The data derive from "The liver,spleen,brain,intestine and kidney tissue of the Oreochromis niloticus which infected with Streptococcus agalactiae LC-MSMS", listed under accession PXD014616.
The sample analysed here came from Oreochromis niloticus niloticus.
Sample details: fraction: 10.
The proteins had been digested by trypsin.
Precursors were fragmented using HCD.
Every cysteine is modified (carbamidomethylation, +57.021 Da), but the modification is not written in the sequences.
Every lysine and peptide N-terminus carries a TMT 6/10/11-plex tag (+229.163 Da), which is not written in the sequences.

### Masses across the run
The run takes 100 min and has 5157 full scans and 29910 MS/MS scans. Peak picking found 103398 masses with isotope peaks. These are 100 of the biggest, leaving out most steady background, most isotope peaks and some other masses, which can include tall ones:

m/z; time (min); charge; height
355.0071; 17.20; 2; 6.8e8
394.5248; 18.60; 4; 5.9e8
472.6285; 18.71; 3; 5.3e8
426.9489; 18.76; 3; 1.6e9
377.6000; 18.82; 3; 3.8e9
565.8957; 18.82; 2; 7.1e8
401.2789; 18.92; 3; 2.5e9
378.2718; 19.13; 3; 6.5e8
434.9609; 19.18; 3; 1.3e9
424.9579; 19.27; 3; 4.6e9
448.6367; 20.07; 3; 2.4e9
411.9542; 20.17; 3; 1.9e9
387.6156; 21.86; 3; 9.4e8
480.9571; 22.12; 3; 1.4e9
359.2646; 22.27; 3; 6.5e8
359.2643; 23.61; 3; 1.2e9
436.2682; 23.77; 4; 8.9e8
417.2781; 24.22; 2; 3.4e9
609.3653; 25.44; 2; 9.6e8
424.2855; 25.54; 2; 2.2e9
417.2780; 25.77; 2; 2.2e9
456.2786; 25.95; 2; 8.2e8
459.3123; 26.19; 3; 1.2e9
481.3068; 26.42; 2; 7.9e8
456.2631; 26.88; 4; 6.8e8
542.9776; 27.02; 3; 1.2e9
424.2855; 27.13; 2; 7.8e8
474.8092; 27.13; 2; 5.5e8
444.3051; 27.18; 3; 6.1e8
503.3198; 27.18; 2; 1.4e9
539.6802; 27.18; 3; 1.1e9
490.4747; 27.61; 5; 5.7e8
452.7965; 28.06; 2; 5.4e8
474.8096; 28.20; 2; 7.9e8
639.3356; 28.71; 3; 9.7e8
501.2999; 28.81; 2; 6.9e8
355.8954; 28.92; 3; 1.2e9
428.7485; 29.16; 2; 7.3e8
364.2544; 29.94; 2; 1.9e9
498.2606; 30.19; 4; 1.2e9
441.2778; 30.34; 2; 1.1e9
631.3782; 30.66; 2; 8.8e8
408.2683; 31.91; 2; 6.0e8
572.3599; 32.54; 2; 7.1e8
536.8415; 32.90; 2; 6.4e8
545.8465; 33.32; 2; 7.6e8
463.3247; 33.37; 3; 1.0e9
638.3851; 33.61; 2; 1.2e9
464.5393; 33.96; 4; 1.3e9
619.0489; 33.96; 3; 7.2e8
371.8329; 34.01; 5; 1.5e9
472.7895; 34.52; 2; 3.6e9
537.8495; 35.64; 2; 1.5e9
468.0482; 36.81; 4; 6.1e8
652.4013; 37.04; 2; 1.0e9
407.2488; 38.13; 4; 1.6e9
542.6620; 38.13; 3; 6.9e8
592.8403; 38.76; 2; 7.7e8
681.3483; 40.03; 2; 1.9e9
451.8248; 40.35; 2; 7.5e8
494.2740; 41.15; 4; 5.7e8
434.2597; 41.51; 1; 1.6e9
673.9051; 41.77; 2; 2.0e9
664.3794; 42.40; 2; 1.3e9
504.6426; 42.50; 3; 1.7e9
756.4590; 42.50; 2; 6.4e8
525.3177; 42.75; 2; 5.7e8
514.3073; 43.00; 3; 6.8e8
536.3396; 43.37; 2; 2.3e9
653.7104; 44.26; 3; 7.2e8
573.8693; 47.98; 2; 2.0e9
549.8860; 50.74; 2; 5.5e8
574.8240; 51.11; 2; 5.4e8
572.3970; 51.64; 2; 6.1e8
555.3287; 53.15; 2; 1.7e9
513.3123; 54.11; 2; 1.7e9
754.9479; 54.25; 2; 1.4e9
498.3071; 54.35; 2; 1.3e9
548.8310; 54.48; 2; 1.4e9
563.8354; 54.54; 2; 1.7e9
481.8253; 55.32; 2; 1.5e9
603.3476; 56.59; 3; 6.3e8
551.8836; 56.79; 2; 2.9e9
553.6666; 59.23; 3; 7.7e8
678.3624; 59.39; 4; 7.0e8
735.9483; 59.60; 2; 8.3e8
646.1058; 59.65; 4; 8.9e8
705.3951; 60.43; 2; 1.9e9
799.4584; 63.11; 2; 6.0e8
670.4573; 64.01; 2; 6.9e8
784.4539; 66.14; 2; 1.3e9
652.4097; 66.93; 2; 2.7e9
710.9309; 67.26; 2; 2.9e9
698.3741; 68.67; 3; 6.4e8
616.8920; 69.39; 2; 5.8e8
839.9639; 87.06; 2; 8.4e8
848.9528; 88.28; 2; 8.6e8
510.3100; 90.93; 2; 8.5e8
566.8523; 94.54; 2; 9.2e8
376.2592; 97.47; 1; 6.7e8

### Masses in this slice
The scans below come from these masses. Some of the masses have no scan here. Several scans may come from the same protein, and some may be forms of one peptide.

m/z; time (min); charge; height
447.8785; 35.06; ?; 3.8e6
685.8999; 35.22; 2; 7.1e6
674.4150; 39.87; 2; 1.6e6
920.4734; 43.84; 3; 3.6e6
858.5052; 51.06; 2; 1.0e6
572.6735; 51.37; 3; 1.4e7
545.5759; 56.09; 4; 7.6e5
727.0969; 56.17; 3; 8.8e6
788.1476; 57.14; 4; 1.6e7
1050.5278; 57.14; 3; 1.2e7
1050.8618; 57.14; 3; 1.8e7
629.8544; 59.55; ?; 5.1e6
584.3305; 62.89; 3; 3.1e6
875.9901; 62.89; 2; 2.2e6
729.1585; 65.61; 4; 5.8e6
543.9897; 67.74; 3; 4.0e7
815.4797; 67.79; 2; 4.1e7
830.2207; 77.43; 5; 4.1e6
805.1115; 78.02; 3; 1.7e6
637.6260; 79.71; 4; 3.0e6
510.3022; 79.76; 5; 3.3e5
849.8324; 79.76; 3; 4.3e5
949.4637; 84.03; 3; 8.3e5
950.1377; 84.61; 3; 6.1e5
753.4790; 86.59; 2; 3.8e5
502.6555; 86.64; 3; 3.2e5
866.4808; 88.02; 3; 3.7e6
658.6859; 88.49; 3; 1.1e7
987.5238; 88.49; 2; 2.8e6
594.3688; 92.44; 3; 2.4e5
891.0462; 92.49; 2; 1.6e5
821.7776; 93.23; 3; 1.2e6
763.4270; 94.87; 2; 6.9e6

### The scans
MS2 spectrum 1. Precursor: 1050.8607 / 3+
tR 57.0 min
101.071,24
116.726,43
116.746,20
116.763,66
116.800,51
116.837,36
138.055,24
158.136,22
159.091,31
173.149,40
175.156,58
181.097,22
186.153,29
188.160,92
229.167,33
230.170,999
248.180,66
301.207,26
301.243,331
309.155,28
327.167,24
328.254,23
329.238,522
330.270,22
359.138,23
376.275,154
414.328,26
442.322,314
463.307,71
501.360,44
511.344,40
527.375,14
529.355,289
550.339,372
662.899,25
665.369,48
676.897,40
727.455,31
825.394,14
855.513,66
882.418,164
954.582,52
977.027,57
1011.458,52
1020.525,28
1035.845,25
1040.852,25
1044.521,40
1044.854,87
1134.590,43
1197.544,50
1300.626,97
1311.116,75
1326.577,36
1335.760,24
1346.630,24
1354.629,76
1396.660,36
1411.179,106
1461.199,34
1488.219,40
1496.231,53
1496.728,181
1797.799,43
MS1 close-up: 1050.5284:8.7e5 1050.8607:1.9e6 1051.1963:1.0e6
Peptide call: VLSPTQVQNRPTCIEWEGCDSSK with an M+1 precursor [99%]
Matched peaks:
| m/z | ion |
|---|---|
| 101.071 | immonium Q |
| 159.091 | immonium W |
| 230.170 | whole tag |
| 301.243 | a(1) |
| 309.155 | internal PTQ-H2O |
| 327.167 | internal PTQ |
| 329.238 | b(1) |
| 359.138 | internal PTC |
| 376.275 | y(1) |
| 414.328 | a(2) |
| 442.322 | b(2) |
| 463.307 | y(2) |
| 501.360 | a(3) |
| 511.344 | b(3)-H2O |
| 529.355 | b(3) |
| 550.339 | y(3) |
| 665.369 | y(4) |
| 676.897 | b(10)++ |
| 727.455 | b(5) |
| 825.394 | y(5) |
| 855.513 | b(6) |
| 882.418 | y(6) |
| 954.582 | b(7) |
| 977.027 | b(15)++ |
| 1011.458 | y(7) |
| 1044.521 | p-H2O+++ |
| 1044.854 | p-NH3+++ |
| 1134.590 | b(17)++ |
| 1197.544 | y(8) |
| 1300.626 | b(20)++ |
| 1311.116 | y(20)++ |
| 1326.577 | y(9) |
| 1335.760 | b(10)-NH3 |
| 1354.629 | y(21)++ |
| 1411.179 | y(22)++ |
| 1797.799 | y(13) |

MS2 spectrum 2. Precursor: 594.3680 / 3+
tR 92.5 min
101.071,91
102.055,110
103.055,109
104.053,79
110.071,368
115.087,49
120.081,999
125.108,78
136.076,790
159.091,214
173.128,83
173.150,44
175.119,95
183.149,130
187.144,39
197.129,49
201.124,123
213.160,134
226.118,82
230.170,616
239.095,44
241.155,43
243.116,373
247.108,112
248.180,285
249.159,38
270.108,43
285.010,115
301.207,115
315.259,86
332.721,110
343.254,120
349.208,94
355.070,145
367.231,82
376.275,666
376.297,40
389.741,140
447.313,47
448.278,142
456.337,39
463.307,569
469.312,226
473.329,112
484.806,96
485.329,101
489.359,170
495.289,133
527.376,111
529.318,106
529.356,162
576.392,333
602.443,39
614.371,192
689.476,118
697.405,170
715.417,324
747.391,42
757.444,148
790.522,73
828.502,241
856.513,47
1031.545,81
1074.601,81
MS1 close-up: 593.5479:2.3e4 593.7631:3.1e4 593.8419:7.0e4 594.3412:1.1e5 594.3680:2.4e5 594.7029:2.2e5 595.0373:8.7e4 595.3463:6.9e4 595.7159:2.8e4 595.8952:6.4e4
Peptide call: AALETLYTLLSK [99%]
Matched peaks:
| m/z | ion |
|---|---|
| 102.055 | immonium E |
| 136.076 | immonium Y |
| 230.170 | whole tag |
| 301.207 | b(1) |
| 376.275 | y(1) |
| 463.307 | y(2) |
| 485.329 | b(3) |
| 576.392 | y(3) |
| 614.371 | b(4) |
| 689.476 | y(4) |
| 697.405 | b(5)-H2O |
| 715.417 | b(5) |
| 790.522 | y(5) |
| 828.502 | b(6) |
| 1074.601 | b(8)-H2O |

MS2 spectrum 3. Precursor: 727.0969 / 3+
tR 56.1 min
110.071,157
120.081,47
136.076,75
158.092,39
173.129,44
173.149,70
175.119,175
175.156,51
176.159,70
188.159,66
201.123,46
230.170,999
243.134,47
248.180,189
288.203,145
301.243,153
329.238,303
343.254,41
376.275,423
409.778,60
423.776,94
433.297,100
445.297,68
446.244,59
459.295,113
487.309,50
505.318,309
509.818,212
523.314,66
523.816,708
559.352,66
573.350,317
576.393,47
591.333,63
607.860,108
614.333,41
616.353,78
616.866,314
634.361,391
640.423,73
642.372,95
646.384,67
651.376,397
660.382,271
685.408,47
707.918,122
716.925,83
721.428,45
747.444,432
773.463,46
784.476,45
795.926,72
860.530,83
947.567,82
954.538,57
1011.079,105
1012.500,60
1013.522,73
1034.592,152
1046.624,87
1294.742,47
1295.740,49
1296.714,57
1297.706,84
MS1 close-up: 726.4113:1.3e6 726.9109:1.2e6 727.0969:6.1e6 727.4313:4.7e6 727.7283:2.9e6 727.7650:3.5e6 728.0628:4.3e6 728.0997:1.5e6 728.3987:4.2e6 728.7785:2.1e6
Peptide call: KTGTAEVSSILEEK [99%]
Matched peaks:
| m/z | ion |
|---|---|
| 173.129 | internal SI-CO |
| 201.123 | internal SI |
| 230.170 | whole tag |
| 243.134 | internal LE |
| 376.275 | y(1) |
| 423.776 | b(4)++ |
| 459.295 | b(5)++ |
| 487.309 | y(2)-H2O |
| 505.318 | y(2) |
| 523.816 | b(6)++ |
| 573.350 | b(7)++ |
| 607.860 | b(8)-H2O++ |
| 616.353 | y(3)-H2O |
| 616.866 | b(8)++ |
| 634.361 | y(3) |
| 651.376 | b(9)-H2O++ |
| 660.382 | b(9)++ |
| 707.918 | b(10)-H2O++ |
| 716.925 | b(10)++ |
| 721.428 | p-NH3+++ |
| 747.444 | y(4) |
| 773.463 | b(11)++ |
| 860.530 | y(5) |
| 947.567 | y(6) |
| 1034.592 | y(7) |
| 1046.624 | b(6) |

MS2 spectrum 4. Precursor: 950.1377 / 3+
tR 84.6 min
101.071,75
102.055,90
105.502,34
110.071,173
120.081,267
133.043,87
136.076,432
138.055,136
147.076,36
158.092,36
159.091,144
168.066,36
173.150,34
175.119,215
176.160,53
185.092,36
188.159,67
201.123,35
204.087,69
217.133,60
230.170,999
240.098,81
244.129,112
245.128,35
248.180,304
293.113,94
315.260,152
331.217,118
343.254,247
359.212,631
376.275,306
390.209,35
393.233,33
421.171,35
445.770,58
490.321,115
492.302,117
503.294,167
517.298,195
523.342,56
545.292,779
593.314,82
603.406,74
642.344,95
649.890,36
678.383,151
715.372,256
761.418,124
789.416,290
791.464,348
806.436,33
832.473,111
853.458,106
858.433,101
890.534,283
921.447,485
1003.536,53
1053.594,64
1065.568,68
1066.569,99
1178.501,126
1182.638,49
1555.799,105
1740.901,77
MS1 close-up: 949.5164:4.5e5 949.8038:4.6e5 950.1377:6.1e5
Peptide call: YVWLVYEQSGTLSCSEPDLTNR with an M+2 precursor [99%]
Matched peaks:
| m/z | ion |
|---|---|
| 101.071 | immonium Q |
| 102.055 | immonium E |
| 133.043 | immonium C(cam) |
| 136.076 | immonium Y |
| 158.092 | y(1)-NH3 |
| 159.091 | immonium W |
| 175.119 | y(1) |
| 230.170 | whole tag |
| 390.209 | y(3) |
| 393.233 | b(1) |
| 421.171 | internal YEQ |
| 492.302 | b(2) |
| 503.294 | y(4) |
| 678.383 | b(3) |
| 715.372 | y(6) |
| 791.464 | b(4) |
| 890.534 | b(5) |
| 1053.594 | b(6) |
| 1178.501 | y(10) |
| 1182.638 | b(7) |
| 1555.799 | b(11) |

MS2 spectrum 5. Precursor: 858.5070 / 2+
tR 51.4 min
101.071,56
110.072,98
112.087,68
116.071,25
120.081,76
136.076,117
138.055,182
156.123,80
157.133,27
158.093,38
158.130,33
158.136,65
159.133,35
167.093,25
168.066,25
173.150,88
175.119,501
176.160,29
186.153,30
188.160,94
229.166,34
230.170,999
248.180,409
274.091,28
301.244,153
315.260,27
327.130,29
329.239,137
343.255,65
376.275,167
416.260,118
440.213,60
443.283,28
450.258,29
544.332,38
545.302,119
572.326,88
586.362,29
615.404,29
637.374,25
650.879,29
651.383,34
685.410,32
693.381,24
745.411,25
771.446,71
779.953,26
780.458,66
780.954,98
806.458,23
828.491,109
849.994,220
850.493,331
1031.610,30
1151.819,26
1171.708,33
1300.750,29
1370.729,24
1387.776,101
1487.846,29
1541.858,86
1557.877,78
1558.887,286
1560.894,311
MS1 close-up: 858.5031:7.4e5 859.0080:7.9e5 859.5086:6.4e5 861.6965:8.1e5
Peptide call: VNELKEELQR [99%]
Matched peaks:
| m/z | ion |
|---|---|
| 101.071 | immonium Q |
| 112.087 | immonium R-NH3 |
| 158.093 | y(1)-NH3 |
| 175.119 | y(1) |
| 230.170 | whole tag |
| 301.244 | a(1) |
| 329.239 | b(1) |
| 416.260 | y(3) |
| 443.283 | b(2) |
| 544.332 | a(3) |
| 545.302 | y(4) |
| 572.326 | b(3) |
| 586.362 | b(6)++ |
| 637.374 | y(8)++ |
| 650.879 | b(7)++ |
| 651.383 | b(7)++ 13C |
| 685.410 | b(4) |
| 771.446 | b(9)++ |
| 849.994 | p-NH3++ |
| 850.493 | p-NH3++ 13C |
| 1031.610 | y(6) |
| 1171.708 | b(6) |
| 1300.750 | b(7) |
| 1370.729 | y(9)-NH3 |
| 1387.776 | y(9) |

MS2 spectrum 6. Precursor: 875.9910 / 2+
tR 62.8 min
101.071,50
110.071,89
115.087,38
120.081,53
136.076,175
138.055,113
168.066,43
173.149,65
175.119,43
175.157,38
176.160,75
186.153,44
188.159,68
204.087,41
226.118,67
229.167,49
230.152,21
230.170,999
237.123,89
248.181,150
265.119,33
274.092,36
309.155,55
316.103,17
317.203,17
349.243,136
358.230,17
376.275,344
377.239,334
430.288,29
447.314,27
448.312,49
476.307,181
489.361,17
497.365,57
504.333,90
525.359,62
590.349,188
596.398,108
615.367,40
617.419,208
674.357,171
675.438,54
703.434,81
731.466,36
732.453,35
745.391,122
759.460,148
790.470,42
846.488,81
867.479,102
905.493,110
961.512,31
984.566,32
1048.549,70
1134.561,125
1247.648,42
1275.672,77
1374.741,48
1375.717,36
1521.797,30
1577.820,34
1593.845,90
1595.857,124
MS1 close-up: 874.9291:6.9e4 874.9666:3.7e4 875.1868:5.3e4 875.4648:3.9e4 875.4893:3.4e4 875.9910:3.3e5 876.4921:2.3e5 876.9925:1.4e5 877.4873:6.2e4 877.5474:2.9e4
Peptide call: FVNLSDNDLQK [99%]
Matched peaks:
| m/z | ion |
|---|---|
| 101.071 | immonium Q |
| 120.081 | immonium F |
| 230.170 | whole tag |
| 349.243 | a(1) |
| 376.275 | y(1) |
| 377.239 | b(1) |
| 448.312 | a(2) |
| 476.307 | b(2) |
| 504.333 | y(2) |
| 590.349 | b(3) |
| 617.419 | y(3) |
| 675.438 | a(4) |
| 703.434 | b(4) |
| 790.470 | b(5) |
| 846.488 | y(5) |
| 867.479 | p-NH3++ |
| 905.493 | b(6) |
| 961.512 | y(6) |
| 1048.549 | y(7) |
| 1134.561 | b(8) |
| 1247.648 | b(9) |
| 1275.672 | y(9) |
| 1374.741 | y(10) |
| 1375.717 | b(10) |

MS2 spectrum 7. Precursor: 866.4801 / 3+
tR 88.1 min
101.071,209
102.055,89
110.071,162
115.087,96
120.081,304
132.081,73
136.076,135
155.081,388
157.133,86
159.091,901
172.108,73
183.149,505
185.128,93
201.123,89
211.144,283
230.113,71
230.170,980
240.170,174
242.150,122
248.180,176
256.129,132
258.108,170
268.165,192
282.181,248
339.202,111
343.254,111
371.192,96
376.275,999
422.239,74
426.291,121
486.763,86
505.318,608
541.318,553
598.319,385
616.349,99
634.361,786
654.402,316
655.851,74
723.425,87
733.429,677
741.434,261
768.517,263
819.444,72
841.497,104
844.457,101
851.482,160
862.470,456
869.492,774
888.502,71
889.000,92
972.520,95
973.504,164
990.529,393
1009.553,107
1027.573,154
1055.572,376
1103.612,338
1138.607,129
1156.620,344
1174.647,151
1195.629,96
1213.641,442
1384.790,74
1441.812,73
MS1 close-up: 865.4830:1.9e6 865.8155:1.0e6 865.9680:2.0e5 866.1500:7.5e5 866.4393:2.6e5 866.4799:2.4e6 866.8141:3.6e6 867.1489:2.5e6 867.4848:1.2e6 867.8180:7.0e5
Peptide call: PVDLSQWTGPLALQEVEEK [99%]
Matched peaks:
| m/z | ion |
|---|---|
| 101.071 | immonium Q |
| 102.055 | immonium E |
| 155.081 | internal GP |
| 157.133 | internal LA-CO |
| 159.091 | immonium W |
| 183.149 | internal PL-CO |
| 185.128 | internal LA |
| 201.123 | internal LS |
| 211.144 | internal PL |
| 230.113 | internal QE-CO |
| 230.170 | whole tag |
| 242.150 | internal LQ |
| 256.129 | internal TGP |
| 258.108 | internal QE |
| 268.165 | internal GPL |
| 282.181 | internal PLA |
| 339.202 | internal GPLA |
| 371.192 | internal LQE |
| 376.275 | y(1) |
| 426.291 | b(2) |
| 486.763 | y(6)-H2O++ |
| 505.318 | y(2) |
| 541.318 | b(3) |
| 616.349 | y(3)-H2O |
| 634.361 | y(3) |
| 654.402 | b(4) |
| 723.425 | b(5)-H2O |
| 733.429 | y(4) |
| 741.434 | b(5) |
| 841.497 | a(6) |
| 844.457 | y(5)-H2O |
| 851.482 | b(6)-H2O |
| 862.470 | y(5) |
| 869.492 | b(6) |
| 972.520 | y(15)++ |
| 973.504 | y(6)-NH3 |
| 990.529 | y(6) |
| 1027.573 | a(7) |
| 1055.572 | b(7) |
| 1103.612 | y(7) |
| 1138.607 | b(8)-H2O |
| 1156.620 | b(8) |
| 1174.647 | y(8) |
| 1195.629 | b(9)-H2O |
| 1213.641 | b(9) |
| 1384.790 | y(10) |
| 1441.812 | y(11) |

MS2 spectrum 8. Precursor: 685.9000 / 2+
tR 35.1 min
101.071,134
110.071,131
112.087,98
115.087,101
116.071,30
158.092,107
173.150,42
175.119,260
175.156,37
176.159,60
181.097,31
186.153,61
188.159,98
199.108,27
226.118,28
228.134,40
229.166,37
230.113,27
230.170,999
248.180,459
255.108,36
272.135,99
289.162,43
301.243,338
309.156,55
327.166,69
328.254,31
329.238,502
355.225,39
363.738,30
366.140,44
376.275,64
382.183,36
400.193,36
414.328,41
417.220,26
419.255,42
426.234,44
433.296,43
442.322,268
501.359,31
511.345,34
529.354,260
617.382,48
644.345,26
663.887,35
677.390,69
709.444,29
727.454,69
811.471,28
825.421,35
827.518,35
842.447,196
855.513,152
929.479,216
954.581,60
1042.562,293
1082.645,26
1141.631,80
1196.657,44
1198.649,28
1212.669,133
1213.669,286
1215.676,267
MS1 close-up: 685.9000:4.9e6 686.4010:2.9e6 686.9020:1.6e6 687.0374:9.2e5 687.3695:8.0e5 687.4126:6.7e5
Peptide call: VLSPTQVQNR [99%]
Matched peaks:
| m/z | ion |
|---|---|
| 101.071 | immonium Q |
| 112.087 | immonium R-NH3 |
| 158.092 | y(1)-NH3 |
| 175.119 | y(1) |
| 181.097 | internal PT-H2O |
| 199.108 | internal PT |
| 228.134 | internal QV |
| 230.113 | internal TQ |
| 230.170 | whole tag |
| 272.135 | y(2)-NH3 |
| 289.162 | y(2) |
| 301.243 | a(1) |
| 309.156 | internal PTQ-H2O |
| 327.166 | internal PTQ |
| 329.238 | b(1) |
| 400.193 | y(3)-NH3 |
| 414.328 | a(2) |
| 417.220 | y(3) |
| 426.234 | internal PTQV |
| 442.322 | b(2) |
| 501.359 | a(3) |
| 511.345 | b(3)-H2O |
| 529.354 | b(3) |
| 644.345 | y(5) |
| 677.390 | p-NH3++ |
| 709.444 | b(5)-H2O |
| 727.454 | b(5) |
| 825.421 | y(7)-NH3 |
| 827.518 | a(6) |
| 842.447 | y(7) |
| 855.513 | b(6) |
| 929.479 | y(8) |
| 954.581 | b(7) |
| 1042.562 | y(9) |
| 1082.645 | b(8) |

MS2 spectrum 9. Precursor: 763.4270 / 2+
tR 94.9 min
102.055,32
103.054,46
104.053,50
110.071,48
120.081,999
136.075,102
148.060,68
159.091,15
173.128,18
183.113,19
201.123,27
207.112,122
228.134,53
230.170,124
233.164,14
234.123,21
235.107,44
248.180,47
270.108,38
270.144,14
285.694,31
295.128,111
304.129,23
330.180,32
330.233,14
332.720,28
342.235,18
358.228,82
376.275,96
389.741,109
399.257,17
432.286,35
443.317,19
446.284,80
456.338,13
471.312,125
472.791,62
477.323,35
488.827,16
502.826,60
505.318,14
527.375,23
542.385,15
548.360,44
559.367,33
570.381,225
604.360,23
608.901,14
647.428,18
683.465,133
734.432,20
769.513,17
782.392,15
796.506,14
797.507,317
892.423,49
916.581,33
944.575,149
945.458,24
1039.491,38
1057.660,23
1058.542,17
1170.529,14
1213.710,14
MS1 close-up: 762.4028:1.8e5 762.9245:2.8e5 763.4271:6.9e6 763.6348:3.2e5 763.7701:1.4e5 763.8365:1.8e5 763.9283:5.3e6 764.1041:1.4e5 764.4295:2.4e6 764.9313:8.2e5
Peptide call: QIVLNFLSSFE [99%]
Matched peaks:
| m/z | ion |
|---|---|
| 102.055 | immonium E |
| 120.081 | immonium F |
| 148.060 | y(1) |
| 173.128 | internal LS-CO |
| 183.113 | internal LS-H2O |
| 201.123 | internal LS |
| 207.112 | internal SF-CO |
| 228.134 | internal LN |
| 230.170 | whole tag |
| 235.107 | internal SF |
| 295.128 | y(2) |
| 330.233 | a(1) |
| 358.228 | b(1) |
| 443.317 | a(2) |
| 471.312 | b(2) |
| 542.385 | a(3) |
| 570.381 | b(3) |
| 683.465 | b(4) |
| 769.513 | a(5) |
| 797.507 | b(5) |
| 916.581 | a(6) |
| 944.575 | b(6) |
| 1057.660 | b(7) |
| 1213.710 | b(9)-H2O |

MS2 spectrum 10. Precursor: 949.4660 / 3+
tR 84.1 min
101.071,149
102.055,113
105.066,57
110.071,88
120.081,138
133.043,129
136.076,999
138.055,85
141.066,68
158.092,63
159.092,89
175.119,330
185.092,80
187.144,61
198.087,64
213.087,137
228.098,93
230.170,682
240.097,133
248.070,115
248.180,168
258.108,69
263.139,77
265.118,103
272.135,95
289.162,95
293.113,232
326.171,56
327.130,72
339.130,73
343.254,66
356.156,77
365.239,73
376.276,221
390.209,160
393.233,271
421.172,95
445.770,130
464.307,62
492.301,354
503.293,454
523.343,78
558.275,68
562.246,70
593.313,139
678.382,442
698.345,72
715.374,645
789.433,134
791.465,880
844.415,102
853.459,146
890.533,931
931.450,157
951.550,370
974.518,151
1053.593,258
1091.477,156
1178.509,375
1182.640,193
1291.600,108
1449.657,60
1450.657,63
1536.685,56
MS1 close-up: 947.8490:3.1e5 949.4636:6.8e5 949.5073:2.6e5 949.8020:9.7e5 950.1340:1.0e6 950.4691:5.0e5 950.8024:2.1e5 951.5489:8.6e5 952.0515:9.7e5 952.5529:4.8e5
Peptide call: YVWLVYEQSGTLSCSEPDLTNR [99%]
Matched peaks:
| m/z | ion |
|---|---|
| 101.071 | immonium Q |
| 102.055 | immonium E |
| 133.043 | immonium C(cam) |
| 136.076 | immonium Y |
| 158.092 | y(1)-NH3 |
| 159.092 | immonium W |
| 175.119 | y(1) |
| 185.092 | internal PD-CO |
| 213.087 | internal PD |
| 230.170 | whole tag |
| 240.097 | internal EQ-H2O |
| 248.070 | internal SC |
| 258.108 | internal EQ |
| 263.139 | internal VY |
| 265.118 | internal YE-CO |
| 272.135 | y(2)-NH3 |
| 289.162 | y(2) |
| 293.113 | internal YE |
| 326.171 | internal PDL |
| 365.239 | a(1) |
| 390.209 | y(3) |
| 393.233 | b(1) |
| 421.172 | internal YEQ |
| 464.307 | a(2) |
| 492.301 | b(2) |
| 503.293 | y(4) |
| 678.382 | b(3) |
| 698.345 | y(6)-NH3 |
| 715.374 | y(6) |
| 791.465 | b(4) |
| 844.415 | y(7) |
| 890.533 | b(5) |
| 931.450 | y(8) |
| 1053.593 | b(6) |
| 1091.477 | y(9) |
| 1178.509 | y(10) |
| 1182.640 | b(7) |
| 1291.600 | y(11) |
| 1449.657 | y(13) |
| 1450.657 | y(13) 13C |
| 1536.685 | y(14) |

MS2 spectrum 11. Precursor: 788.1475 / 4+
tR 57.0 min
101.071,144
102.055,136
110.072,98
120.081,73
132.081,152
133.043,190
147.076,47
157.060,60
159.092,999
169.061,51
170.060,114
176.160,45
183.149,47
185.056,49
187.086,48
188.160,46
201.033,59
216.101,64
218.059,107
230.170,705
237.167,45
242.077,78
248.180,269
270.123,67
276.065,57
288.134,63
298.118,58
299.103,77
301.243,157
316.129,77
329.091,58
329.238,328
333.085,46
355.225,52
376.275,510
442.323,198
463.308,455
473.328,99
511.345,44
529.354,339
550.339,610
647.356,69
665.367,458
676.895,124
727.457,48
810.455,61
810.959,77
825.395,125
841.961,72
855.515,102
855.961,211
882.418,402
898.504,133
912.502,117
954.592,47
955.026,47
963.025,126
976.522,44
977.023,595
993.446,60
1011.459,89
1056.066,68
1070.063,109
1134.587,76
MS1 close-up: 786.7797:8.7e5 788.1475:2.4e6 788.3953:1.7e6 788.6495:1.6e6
Against scan 8, this peptide measures about 1778.78 Da heavier. Shared peaks include scan 8's b(1), b(2), b(3), b(5) and b(6).
Peptide call: VLSPTQVQNRPTCIEWEGCDSSK [99%]
Matched peaks:
| m/z | ion |
|---|---|
| 101.071 | immonium Q |
| 102.055 | immonium E |
| 133.043 | immonium C(cam) |
| 159.092 | immonium W |
| 218.059 | internal GC |
| 230.170 | whole tag |
| 276.065 | internal CD |
| 288.134 | internal EW-CO |
| 298.118 | internal EW-H2O |
| 301.243 | a(1) |
| 316.129 | internal EW |
| 329.238 | b(1) |
| 333.085 | internal GCD |
| 376.275 | y(1) |
| 442.323 | b(2) |
| 463.308 | y(2) |
| 511.345 | b(3)-H2O |
| 529.354 | b(3) |
| 550.339 | y(3) |
| 647.356 | y(4)-H2O |
| 665.367 | y(4) |
| 676.895 | b(10)++ |
| 727.457 | b(5) |
| 825.395 | y(5) |
| 855.515 | b(6) |
| 855.961 | b(13)++ |
| 882.418 | y(6) |
| 912.502 | b(14)++ |
| 977.023 | b(15)++ |
| 993.446 | y(7)-H2O |
| 1011.459 | y(7) |
| 1070.063 | b(16)++ |
| 1134.587 | b(17)++ |

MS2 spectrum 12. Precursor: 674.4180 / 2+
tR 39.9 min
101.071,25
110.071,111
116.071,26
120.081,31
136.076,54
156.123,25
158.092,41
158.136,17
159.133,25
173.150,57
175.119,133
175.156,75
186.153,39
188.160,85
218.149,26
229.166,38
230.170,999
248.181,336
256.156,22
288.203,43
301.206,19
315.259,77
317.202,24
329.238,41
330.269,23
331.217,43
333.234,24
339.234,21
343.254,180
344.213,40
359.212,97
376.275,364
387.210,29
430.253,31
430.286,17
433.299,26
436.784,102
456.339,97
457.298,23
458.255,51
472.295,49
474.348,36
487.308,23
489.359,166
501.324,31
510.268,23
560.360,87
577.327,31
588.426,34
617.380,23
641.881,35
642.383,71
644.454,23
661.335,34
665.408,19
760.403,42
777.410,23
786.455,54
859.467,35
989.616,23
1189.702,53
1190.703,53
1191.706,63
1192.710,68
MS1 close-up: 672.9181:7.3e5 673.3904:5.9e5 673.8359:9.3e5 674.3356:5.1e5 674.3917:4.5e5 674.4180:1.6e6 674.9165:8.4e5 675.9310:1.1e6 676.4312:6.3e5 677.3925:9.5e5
Peptide call: EASGSVVLK [50%]; LSNSEVLK [30%]
More than one sequence is compatible with the scan.
Matched peaks, taking the likeliest candidate:
| m/z | ion |
|---|---|
| 230.170 | whole tag |
| 331.217 | a(1) |
| 359.212 | b(1) |
| 376.275 | y(1) |
| 430.253 | b(2) |
| 489.359 | y(2) |
| 588.426 | y(3) |
| 661.335 | b(5) |
| 665.408 | p-H2O++ |
| 760.403 | b(6) |
| 859.467 | b(7) |
| 989.616 | y(8) |

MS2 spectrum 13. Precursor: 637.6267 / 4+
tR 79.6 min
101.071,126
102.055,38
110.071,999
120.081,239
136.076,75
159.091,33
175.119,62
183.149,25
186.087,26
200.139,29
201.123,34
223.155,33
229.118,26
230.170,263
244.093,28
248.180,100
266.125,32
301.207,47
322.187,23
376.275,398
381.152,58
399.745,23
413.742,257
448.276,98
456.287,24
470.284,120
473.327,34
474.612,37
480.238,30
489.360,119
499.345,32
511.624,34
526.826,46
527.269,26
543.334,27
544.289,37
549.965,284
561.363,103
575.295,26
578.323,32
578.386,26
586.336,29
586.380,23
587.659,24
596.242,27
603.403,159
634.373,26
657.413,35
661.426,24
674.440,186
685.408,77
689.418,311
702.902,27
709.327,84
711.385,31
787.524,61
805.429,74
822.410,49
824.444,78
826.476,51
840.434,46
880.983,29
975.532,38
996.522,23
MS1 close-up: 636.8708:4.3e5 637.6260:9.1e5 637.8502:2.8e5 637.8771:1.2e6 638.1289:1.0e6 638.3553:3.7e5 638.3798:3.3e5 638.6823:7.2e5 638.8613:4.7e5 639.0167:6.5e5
Peptide call: AFLQHILSQHQDLLANIK [99%]
Matched peaks:
| m/z | ion |
|---|---|
| 101.071 | immonium Q |
| 110.071 | immonium H |
| 120.081 | immonium F |
| 186.087 | internal AN |
| 201.123 | internal LS |
| 229.118 | internal DL |
| 230.170 | whole tag |
| 244.093 | internal QD |
| 266.125 | internal QH |
| 301.207 | b(1) |
| 376.275 | y(1) |
| 381.152 | internal HQD |
| 413.742 | b(5)++ |
| 448.276 | b(2) |
| 470.284 | b(6)++ |
| 489.360 | y(2) |
| 511.624 | b(11)+++ |
| 526.826 | b(7)++ |
| 549.965 | b(12)+++ |
| 561.363 | b(3) |
| 586.380 | y(3)-NH3 |
| 587.659 | b(13)+++ |
| 603.403 | y(3) |
| 634.373 | b(9)++ |
| 657.413 | y(4)-NH3 |
| 661.426 | a(4) |
| 674.440 | y(4) |
| 689.418 | b(4) |
| 702.902 | b(10)++ |
| 787.524 | y(5) |
| 824.444 | b(12)++ |
| 826.476 | b(5) |
| 880.983 | b(13)++ |

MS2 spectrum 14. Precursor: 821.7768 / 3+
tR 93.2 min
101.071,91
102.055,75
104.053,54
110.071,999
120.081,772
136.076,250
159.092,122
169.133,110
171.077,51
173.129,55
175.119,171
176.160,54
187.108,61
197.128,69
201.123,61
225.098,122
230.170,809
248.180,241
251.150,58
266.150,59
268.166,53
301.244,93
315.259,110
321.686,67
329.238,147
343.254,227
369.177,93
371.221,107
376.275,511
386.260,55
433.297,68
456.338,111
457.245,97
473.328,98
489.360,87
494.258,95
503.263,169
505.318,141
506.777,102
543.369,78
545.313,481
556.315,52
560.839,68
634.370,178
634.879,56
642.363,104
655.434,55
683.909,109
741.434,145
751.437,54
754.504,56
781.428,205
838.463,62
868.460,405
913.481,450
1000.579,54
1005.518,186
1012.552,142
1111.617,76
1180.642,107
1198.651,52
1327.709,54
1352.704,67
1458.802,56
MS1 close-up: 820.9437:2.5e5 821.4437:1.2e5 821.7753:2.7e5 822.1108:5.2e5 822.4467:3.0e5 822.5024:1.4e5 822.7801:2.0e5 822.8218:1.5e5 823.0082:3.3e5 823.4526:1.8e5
Peptide call: VTDPVGDVVSFIHSFEEK [99%]
Matched peaks:
| m/z | ion |
|---|---|
| 102.055 | immonium E |
| 110.071 | immonium H |
| 120.081 | immonium F |
| 169.133 | internal PV-CO |
| 187.108 | internal VS |
| 197.128 | internal PV |
| 225.098 | internal HS |
| 230.170 | whole tag |
| 251.150 | internal IH |
| 301.244 | a(1) |
| 329.238 | b(1) |
| 369.177 | internal DPVG |
| 376.275 | y(1) |
| 494.258 | y(6)-H2O++ |
| 503.263 | y(6)++ |
| 505.318 | y(2) |
| 545.313 | b(3) |
| 642.363 | b(4) |
| 741.434 | b(5) |
| 781.428 | y(4) |
| 868.460 | y(5) |
| 913.481 | b(7) |
| 1005.518 | y(6) |
| 1012.552 | b(8) |
| 1111.617 | b(9) |
| 1180.642 | b(10)-H2O |
| 1198.651 | b(10) |
| 1327.709 | b(11)-H2O |
| 1352.704 | y(9) |
| 1458.802 | b(12) |

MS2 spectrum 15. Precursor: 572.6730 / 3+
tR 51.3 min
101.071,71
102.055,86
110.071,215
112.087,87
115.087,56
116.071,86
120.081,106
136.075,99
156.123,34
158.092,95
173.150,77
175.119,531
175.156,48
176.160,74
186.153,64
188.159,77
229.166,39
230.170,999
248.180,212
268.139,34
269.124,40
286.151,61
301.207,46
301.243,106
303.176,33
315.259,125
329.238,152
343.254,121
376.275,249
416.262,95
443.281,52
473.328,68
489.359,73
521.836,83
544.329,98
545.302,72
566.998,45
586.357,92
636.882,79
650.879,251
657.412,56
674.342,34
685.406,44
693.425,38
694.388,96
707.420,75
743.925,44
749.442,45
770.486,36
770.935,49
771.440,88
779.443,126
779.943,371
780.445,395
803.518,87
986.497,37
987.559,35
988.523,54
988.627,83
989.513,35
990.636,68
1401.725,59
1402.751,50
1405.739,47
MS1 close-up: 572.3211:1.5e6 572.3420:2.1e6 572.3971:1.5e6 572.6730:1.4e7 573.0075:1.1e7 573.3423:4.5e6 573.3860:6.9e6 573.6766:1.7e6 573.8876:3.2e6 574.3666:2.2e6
Same neutral mass as scan 5, in a different charge state and at about the same time. Shared peaks include that scan's b(1), b(2), b(4), b(6)++, b(7)++, y(1), y(3) and y(4).
Peptide call: VNELKEELQR [99%]
Matched peaks:
| m/z | ion |
|---|---|
| 101.071 | immonium Q |
| 102.055 | immonium E |
| 112.087 | immonium R-NH3 |
| 158.092 | y(1)-NH3 |
| 175.119 | y(1) |
| 230.170 | whole tag |
| 286.151 | y(2)-NH3 |
| 301.243 | a(1) |
| 303.176 | y(2) |
| 329.238 | b(1) |
| 416.262 | y(3) |
| 443.281 | b(2) |
| 521.836 | b(5)++ |
| 544.329 | a(3) |
| 545.302 | y(4) |
| 566.998 | p-NH3+++ |
| 586.357 | b(6)++ |
| 650.879 | b(7)++ |
| 657.412 | a(4) |
| 674.342 | y(5) |
| 685.406 | b(4) |
| 694.388 | y(9)++ |
| 707.420 | b(8)++ |

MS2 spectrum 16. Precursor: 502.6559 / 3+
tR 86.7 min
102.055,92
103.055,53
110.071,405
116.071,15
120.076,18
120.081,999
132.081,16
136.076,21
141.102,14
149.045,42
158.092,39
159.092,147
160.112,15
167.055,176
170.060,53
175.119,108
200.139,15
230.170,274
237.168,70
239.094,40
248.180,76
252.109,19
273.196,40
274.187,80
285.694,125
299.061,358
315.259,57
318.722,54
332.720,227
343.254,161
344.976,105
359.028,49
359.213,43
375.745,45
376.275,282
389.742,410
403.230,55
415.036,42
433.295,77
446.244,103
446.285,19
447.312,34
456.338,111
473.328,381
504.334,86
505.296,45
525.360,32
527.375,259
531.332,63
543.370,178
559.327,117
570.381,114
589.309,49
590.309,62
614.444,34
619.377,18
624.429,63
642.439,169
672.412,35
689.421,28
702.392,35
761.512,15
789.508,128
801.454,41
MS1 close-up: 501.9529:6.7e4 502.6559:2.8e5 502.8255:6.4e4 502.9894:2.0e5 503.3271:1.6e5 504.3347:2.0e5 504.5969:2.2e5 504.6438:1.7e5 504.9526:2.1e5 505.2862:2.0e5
Peptide call: IISVFFPPK [99%]
Matched peaks:
| m/z | ion |
|---|---|
| 120.081 | immonium F |
| 230.170 | whole tag |
| 237.168 | y(2)++ |
| 285.694 | y(3)++ |
| 315.259 | a(1) |
| 343.254 | b(1) |
| 376.275 | y(1) |
| 456.338 | b(2) |
| 473.328 | y(2) |
| 525.360 | b(3)-H2O |
| 543.370 | b(3) |
| 570.381 | y(3) |
| 614.444 | a(4) |
| 624.429 | b(4)-H2O |
| 642.439 | b(4) |
| 761.512 | a(5) |
| 789.508 | b(5) |
Looks chimeric with: ESLLELWEVR (3+, m/z 501.62): y(1) 175.119, y(2) 274.187, y(3) 403.230, b(2) 446.244, b(3) 559.327, y(4) 589.309, b(4) 672.412, y(5) 702.392, b(5) 801.454

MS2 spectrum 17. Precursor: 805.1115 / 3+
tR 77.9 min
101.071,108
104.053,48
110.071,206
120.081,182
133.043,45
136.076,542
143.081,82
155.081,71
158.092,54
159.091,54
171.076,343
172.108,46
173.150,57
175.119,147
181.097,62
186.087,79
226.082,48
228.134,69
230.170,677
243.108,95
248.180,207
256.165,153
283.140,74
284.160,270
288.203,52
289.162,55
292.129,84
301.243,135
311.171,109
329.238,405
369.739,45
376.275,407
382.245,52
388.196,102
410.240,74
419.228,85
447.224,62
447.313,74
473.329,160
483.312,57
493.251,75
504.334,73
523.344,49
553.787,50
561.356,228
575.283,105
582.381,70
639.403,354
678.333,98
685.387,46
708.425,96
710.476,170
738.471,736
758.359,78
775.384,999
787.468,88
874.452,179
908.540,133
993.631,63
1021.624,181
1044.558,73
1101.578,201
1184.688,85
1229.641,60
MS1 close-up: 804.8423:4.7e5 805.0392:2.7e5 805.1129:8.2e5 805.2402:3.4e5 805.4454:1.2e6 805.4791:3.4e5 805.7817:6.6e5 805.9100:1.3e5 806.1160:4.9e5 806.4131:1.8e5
Peptide call: unidentified

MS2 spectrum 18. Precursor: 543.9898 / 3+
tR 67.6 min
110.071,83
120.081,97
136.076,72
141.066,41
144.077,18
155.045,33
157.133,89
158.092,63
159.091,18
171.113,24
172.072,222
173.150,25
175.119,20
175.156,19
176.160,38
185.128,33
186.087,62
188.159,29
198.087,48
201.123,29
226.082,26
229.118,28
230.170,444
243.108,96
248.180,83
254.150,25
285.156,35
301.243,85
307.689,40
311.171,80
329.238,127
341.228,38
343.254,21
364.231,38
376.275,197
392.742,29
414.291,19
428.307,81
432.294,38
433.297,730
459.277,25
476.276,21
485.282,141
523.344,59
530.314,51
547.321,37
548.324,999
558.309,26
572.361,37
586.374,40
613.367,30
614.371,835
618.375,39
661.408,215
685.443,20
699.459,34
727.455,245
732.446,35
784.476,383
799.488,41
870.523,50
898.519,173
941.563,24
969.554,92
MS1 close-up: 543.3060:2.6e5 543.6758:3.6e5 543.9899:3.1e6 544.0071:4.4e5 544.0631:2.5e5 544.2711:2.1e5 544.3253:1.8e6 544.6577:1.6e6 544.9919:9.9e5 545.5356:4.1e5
Peptide call: VVDALGNAIDGK [99%]
Matched peaks:
| m/z | ion |
|---|---|
| 144.077 | internal GN-CO |
| 157.133 | internal AL-CO |
| 158.092 | internal NA-CO |
| 171.113 | internal LG |
| 172.072 | internal GN |
| 185.128 | internal AL |
| 186.087 | internal NA |
| 201.123 | internal ID-CO |
| 229.118 | internal ID |
| 230.170 | whole tag |
| 243.108 | internal GNA |
| 285.156 | internal LGN |
| 301.243 | a(1) |
| 329.238 | b(1) |
| 376.275 | y(1) |
| 428.307 | b(2) |
| 433.297 | y(2) |
| 530.314 | y(3)-H2O |
| 548.324 | y(3) |
| 586.374 | a(4) |
| 614.371 | b(4) |
| 661.408 | y(4) |
| 699.459 | a(5) |
| 727.455 | b(5) |
| 732.446 | y(5) |
| 784.476 | b(6) |
| 870.523 | a(7) |
| 898.519 | b(7) |
| 941.563 | a(8) |
| 969.554 | b(8) |

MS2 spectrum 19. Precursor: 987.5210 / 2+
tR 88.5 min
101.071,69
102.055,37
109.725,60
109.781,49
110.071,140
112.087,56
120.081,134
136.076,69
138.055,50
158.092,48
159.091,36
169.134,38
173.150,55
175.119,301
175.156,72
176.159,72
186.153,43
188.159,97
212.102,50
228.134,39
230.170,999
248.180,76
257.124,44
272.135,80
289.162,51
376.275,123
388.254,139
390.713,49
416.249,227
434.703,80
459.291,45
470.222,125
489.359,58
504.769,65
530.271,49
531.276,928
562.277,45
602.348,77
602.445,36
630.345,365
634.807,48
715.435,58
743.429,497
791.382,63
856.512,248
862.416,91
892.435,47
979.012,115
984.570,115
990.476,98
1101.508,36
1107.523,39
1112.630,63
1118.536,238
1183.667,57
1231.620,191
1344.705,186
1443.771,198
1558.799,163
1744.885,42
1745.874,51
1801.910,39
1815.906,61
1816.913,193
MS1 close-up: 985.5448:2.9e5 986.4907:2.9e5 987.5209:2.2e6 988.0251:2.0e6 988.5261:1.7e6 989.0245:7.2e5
Peptide call: WDVLIQQATQCLNR [99%]
Matched peaks:
| m/z | ion |
|---|---|
| 101.071 | immonium Q |
| 112.087 | immonium R-NH3 |
| 158.092 | y(1)-NH3 |
| 159.091 | immonium W |
| 175.119 | y(1) |
| 228.134 | internal LN |
| 230.170 | whole tag |
| 257.124 | internal QQ |
| 272.135 | y(2)-NH3 |
| 289.162 | y(2) |
| 388.254 | a(1) |
| 416.249 | b(1) |
| 531.276 | b(2) |
| 562.277 | y(4) |
| 602.348 | a(3) |
| 630.345 | b(3) |
| 715.435 | a(4) |
| 743.429 | b(4) |
| 791.382 | y(6) |
| 856.512 | b(5) |
| 862.416 | y(7) |
| 979.012 | p-NH3++ |
| 984.570 | b(6) |
| 990.476 | y(8) |
| 1101.508 | y(9)-NH3 |
| 1112.630 | b(7) |
| 1118.536 | y(9) |
| 1183.667 | b(8) |
| 1231.620 | y(10) |
| 1344.705 | y(11) |
| 1443.771 | y(12) |
| 1558.799 | y(13) |

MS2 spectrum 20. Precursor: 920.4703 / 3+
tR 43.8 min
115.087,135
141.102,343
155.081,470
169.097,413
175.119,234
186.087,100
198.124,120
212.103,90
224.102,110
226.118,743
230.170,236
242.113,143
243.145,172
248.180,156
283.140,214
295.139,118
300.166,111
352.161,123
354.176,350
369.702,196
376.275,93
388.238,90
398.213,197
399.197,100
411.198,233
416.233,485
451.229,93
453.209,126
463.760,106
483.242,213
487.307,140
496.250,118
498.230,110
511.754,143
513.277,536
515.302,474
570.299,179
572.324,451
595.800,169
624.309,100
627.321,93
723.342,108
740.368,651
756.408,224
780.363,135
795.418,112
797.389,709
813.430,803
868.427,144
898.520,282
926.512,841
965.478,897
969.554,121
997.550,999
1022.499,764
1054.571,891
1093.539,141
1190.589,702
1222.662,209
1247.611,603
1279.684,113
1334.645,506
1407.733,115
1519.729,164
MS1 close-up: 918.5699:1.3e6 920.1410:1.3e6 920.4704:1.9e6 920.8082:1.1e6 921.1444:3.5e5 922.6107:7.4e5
Peptide call: no peptide assigned

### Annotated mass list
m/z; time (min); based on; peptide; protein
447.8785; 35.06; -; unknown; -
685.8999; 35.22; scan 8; VLSPTQVQNR; pebp1
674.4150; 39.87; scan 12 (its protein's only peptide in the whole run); EASGSVVLK (only a guess); MPP2, if the peptide is right (rests on one peptide)
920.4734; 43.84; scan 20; unknown; -
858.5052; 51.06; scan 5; VNELKEELQR; HNRNPUL1
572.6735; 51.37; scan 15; VNELKEELQR; HNRNPUL1
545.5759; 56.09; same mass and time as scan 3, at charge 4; KTGTAEVSSILEEK; ATP5F1A
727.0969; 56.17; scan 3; KTGTAEVSSILEEK; ATP5F1A
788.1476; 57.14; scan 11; VLSPTQVQNRPTCIEWEGCDSSK; pebp1
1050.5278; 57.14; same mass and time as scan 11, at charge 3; VLSPTQVQNRPTCIEWEGCDSSK; pebp1
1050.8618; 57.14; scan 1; VLSPTQVQNRPTCIEWEGCDSSK with an M+1 precursor; pebp1
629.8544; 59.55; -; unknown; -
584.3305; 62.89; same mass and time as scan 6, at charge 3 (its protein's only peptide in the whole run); FVNLSDNDLQK; lcp2a (rests on one peptide)
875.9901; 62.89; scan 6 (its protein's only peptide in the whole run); FVNLSDNDLQK; lcp2a (rests on one peptide)
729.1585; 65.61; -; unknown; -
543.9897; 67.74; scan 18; VVDALGNAIDGK; ATP5F1A
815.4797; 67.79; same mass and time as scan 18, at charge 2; VVDALGNAIDGK; ATP5F1A
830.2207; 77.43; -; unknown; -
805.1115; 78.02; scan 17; unknown; -
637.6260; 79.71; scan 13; AFLQHILSQHQDLLANIK; ATP5F1A
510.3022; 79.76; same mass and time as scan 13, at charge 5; AFLQHILSQHQDLLANIK; ATP5F1A
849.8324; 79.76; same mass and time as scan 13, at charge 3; AFLQHILSQHQDLLANIK; ATP5F1A
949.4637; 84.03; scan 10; YVWLVYEQSGTLSCSEPDLTNR; pebp1
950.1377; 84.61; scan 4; YVWLVYEQSGTLSCSEPDLTNR with an M+2 precursor; pebp1
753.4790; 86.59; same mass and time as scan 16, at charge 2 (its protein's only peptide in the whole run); IISVFFPPK; tns2a (rests on one peptide)
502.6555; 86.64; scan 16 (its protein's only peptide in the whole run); IISVFFPPK; tns2a (rests on one peptide)
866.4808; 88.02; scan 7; PVDLSQWTGPLALQEVEEK; pebp1
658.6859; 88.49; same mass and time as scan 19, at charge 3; WDVLIQQATQCLNR; HNRNPUL1
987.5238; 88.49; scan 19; WDVLIQQATQCLNR; HNRNPUL1
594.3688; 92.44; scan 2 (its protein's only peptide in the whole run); AALETLYTLLSK; BTAF1 (rests on one peptide)
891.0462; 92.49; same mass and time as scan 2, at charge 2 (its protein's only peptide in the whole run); AALETLYTLLSK; BTAF1 (rests on one peptide)
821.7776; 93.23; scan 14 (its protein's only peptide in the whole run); VTDPVGDVVSFIHSFEEK; FAF2 (rests on one peptide)
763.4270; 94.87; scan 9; QIVLNFLSSFE; ATP5F1A

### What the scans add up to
- Scans 1, 4, 7, 8, 10 and 11: 4 peptides of Phosphatidylethanolamine binding protein 1 (pebp1, I3JWN9). These scans cover residues 2-20, 40-62 and 120-141 of its 187 residues.
- Scans 3, 9, 13 and 18: 4 peptides of ATP synthase subunit alpha (ATP5F1A, A0A669CDH3). These scans cover residues 45-58, 150-161, 510-527 and 542-552 of its 578 residues.
- Scans 5, 15 and 19: 2 peptides of Heterogeneous nuclear ribonucleoprotein U like 1 (HNRNPUL1, I3J855). These scans cover residues 10-19 and 537-550 of its 867 residues.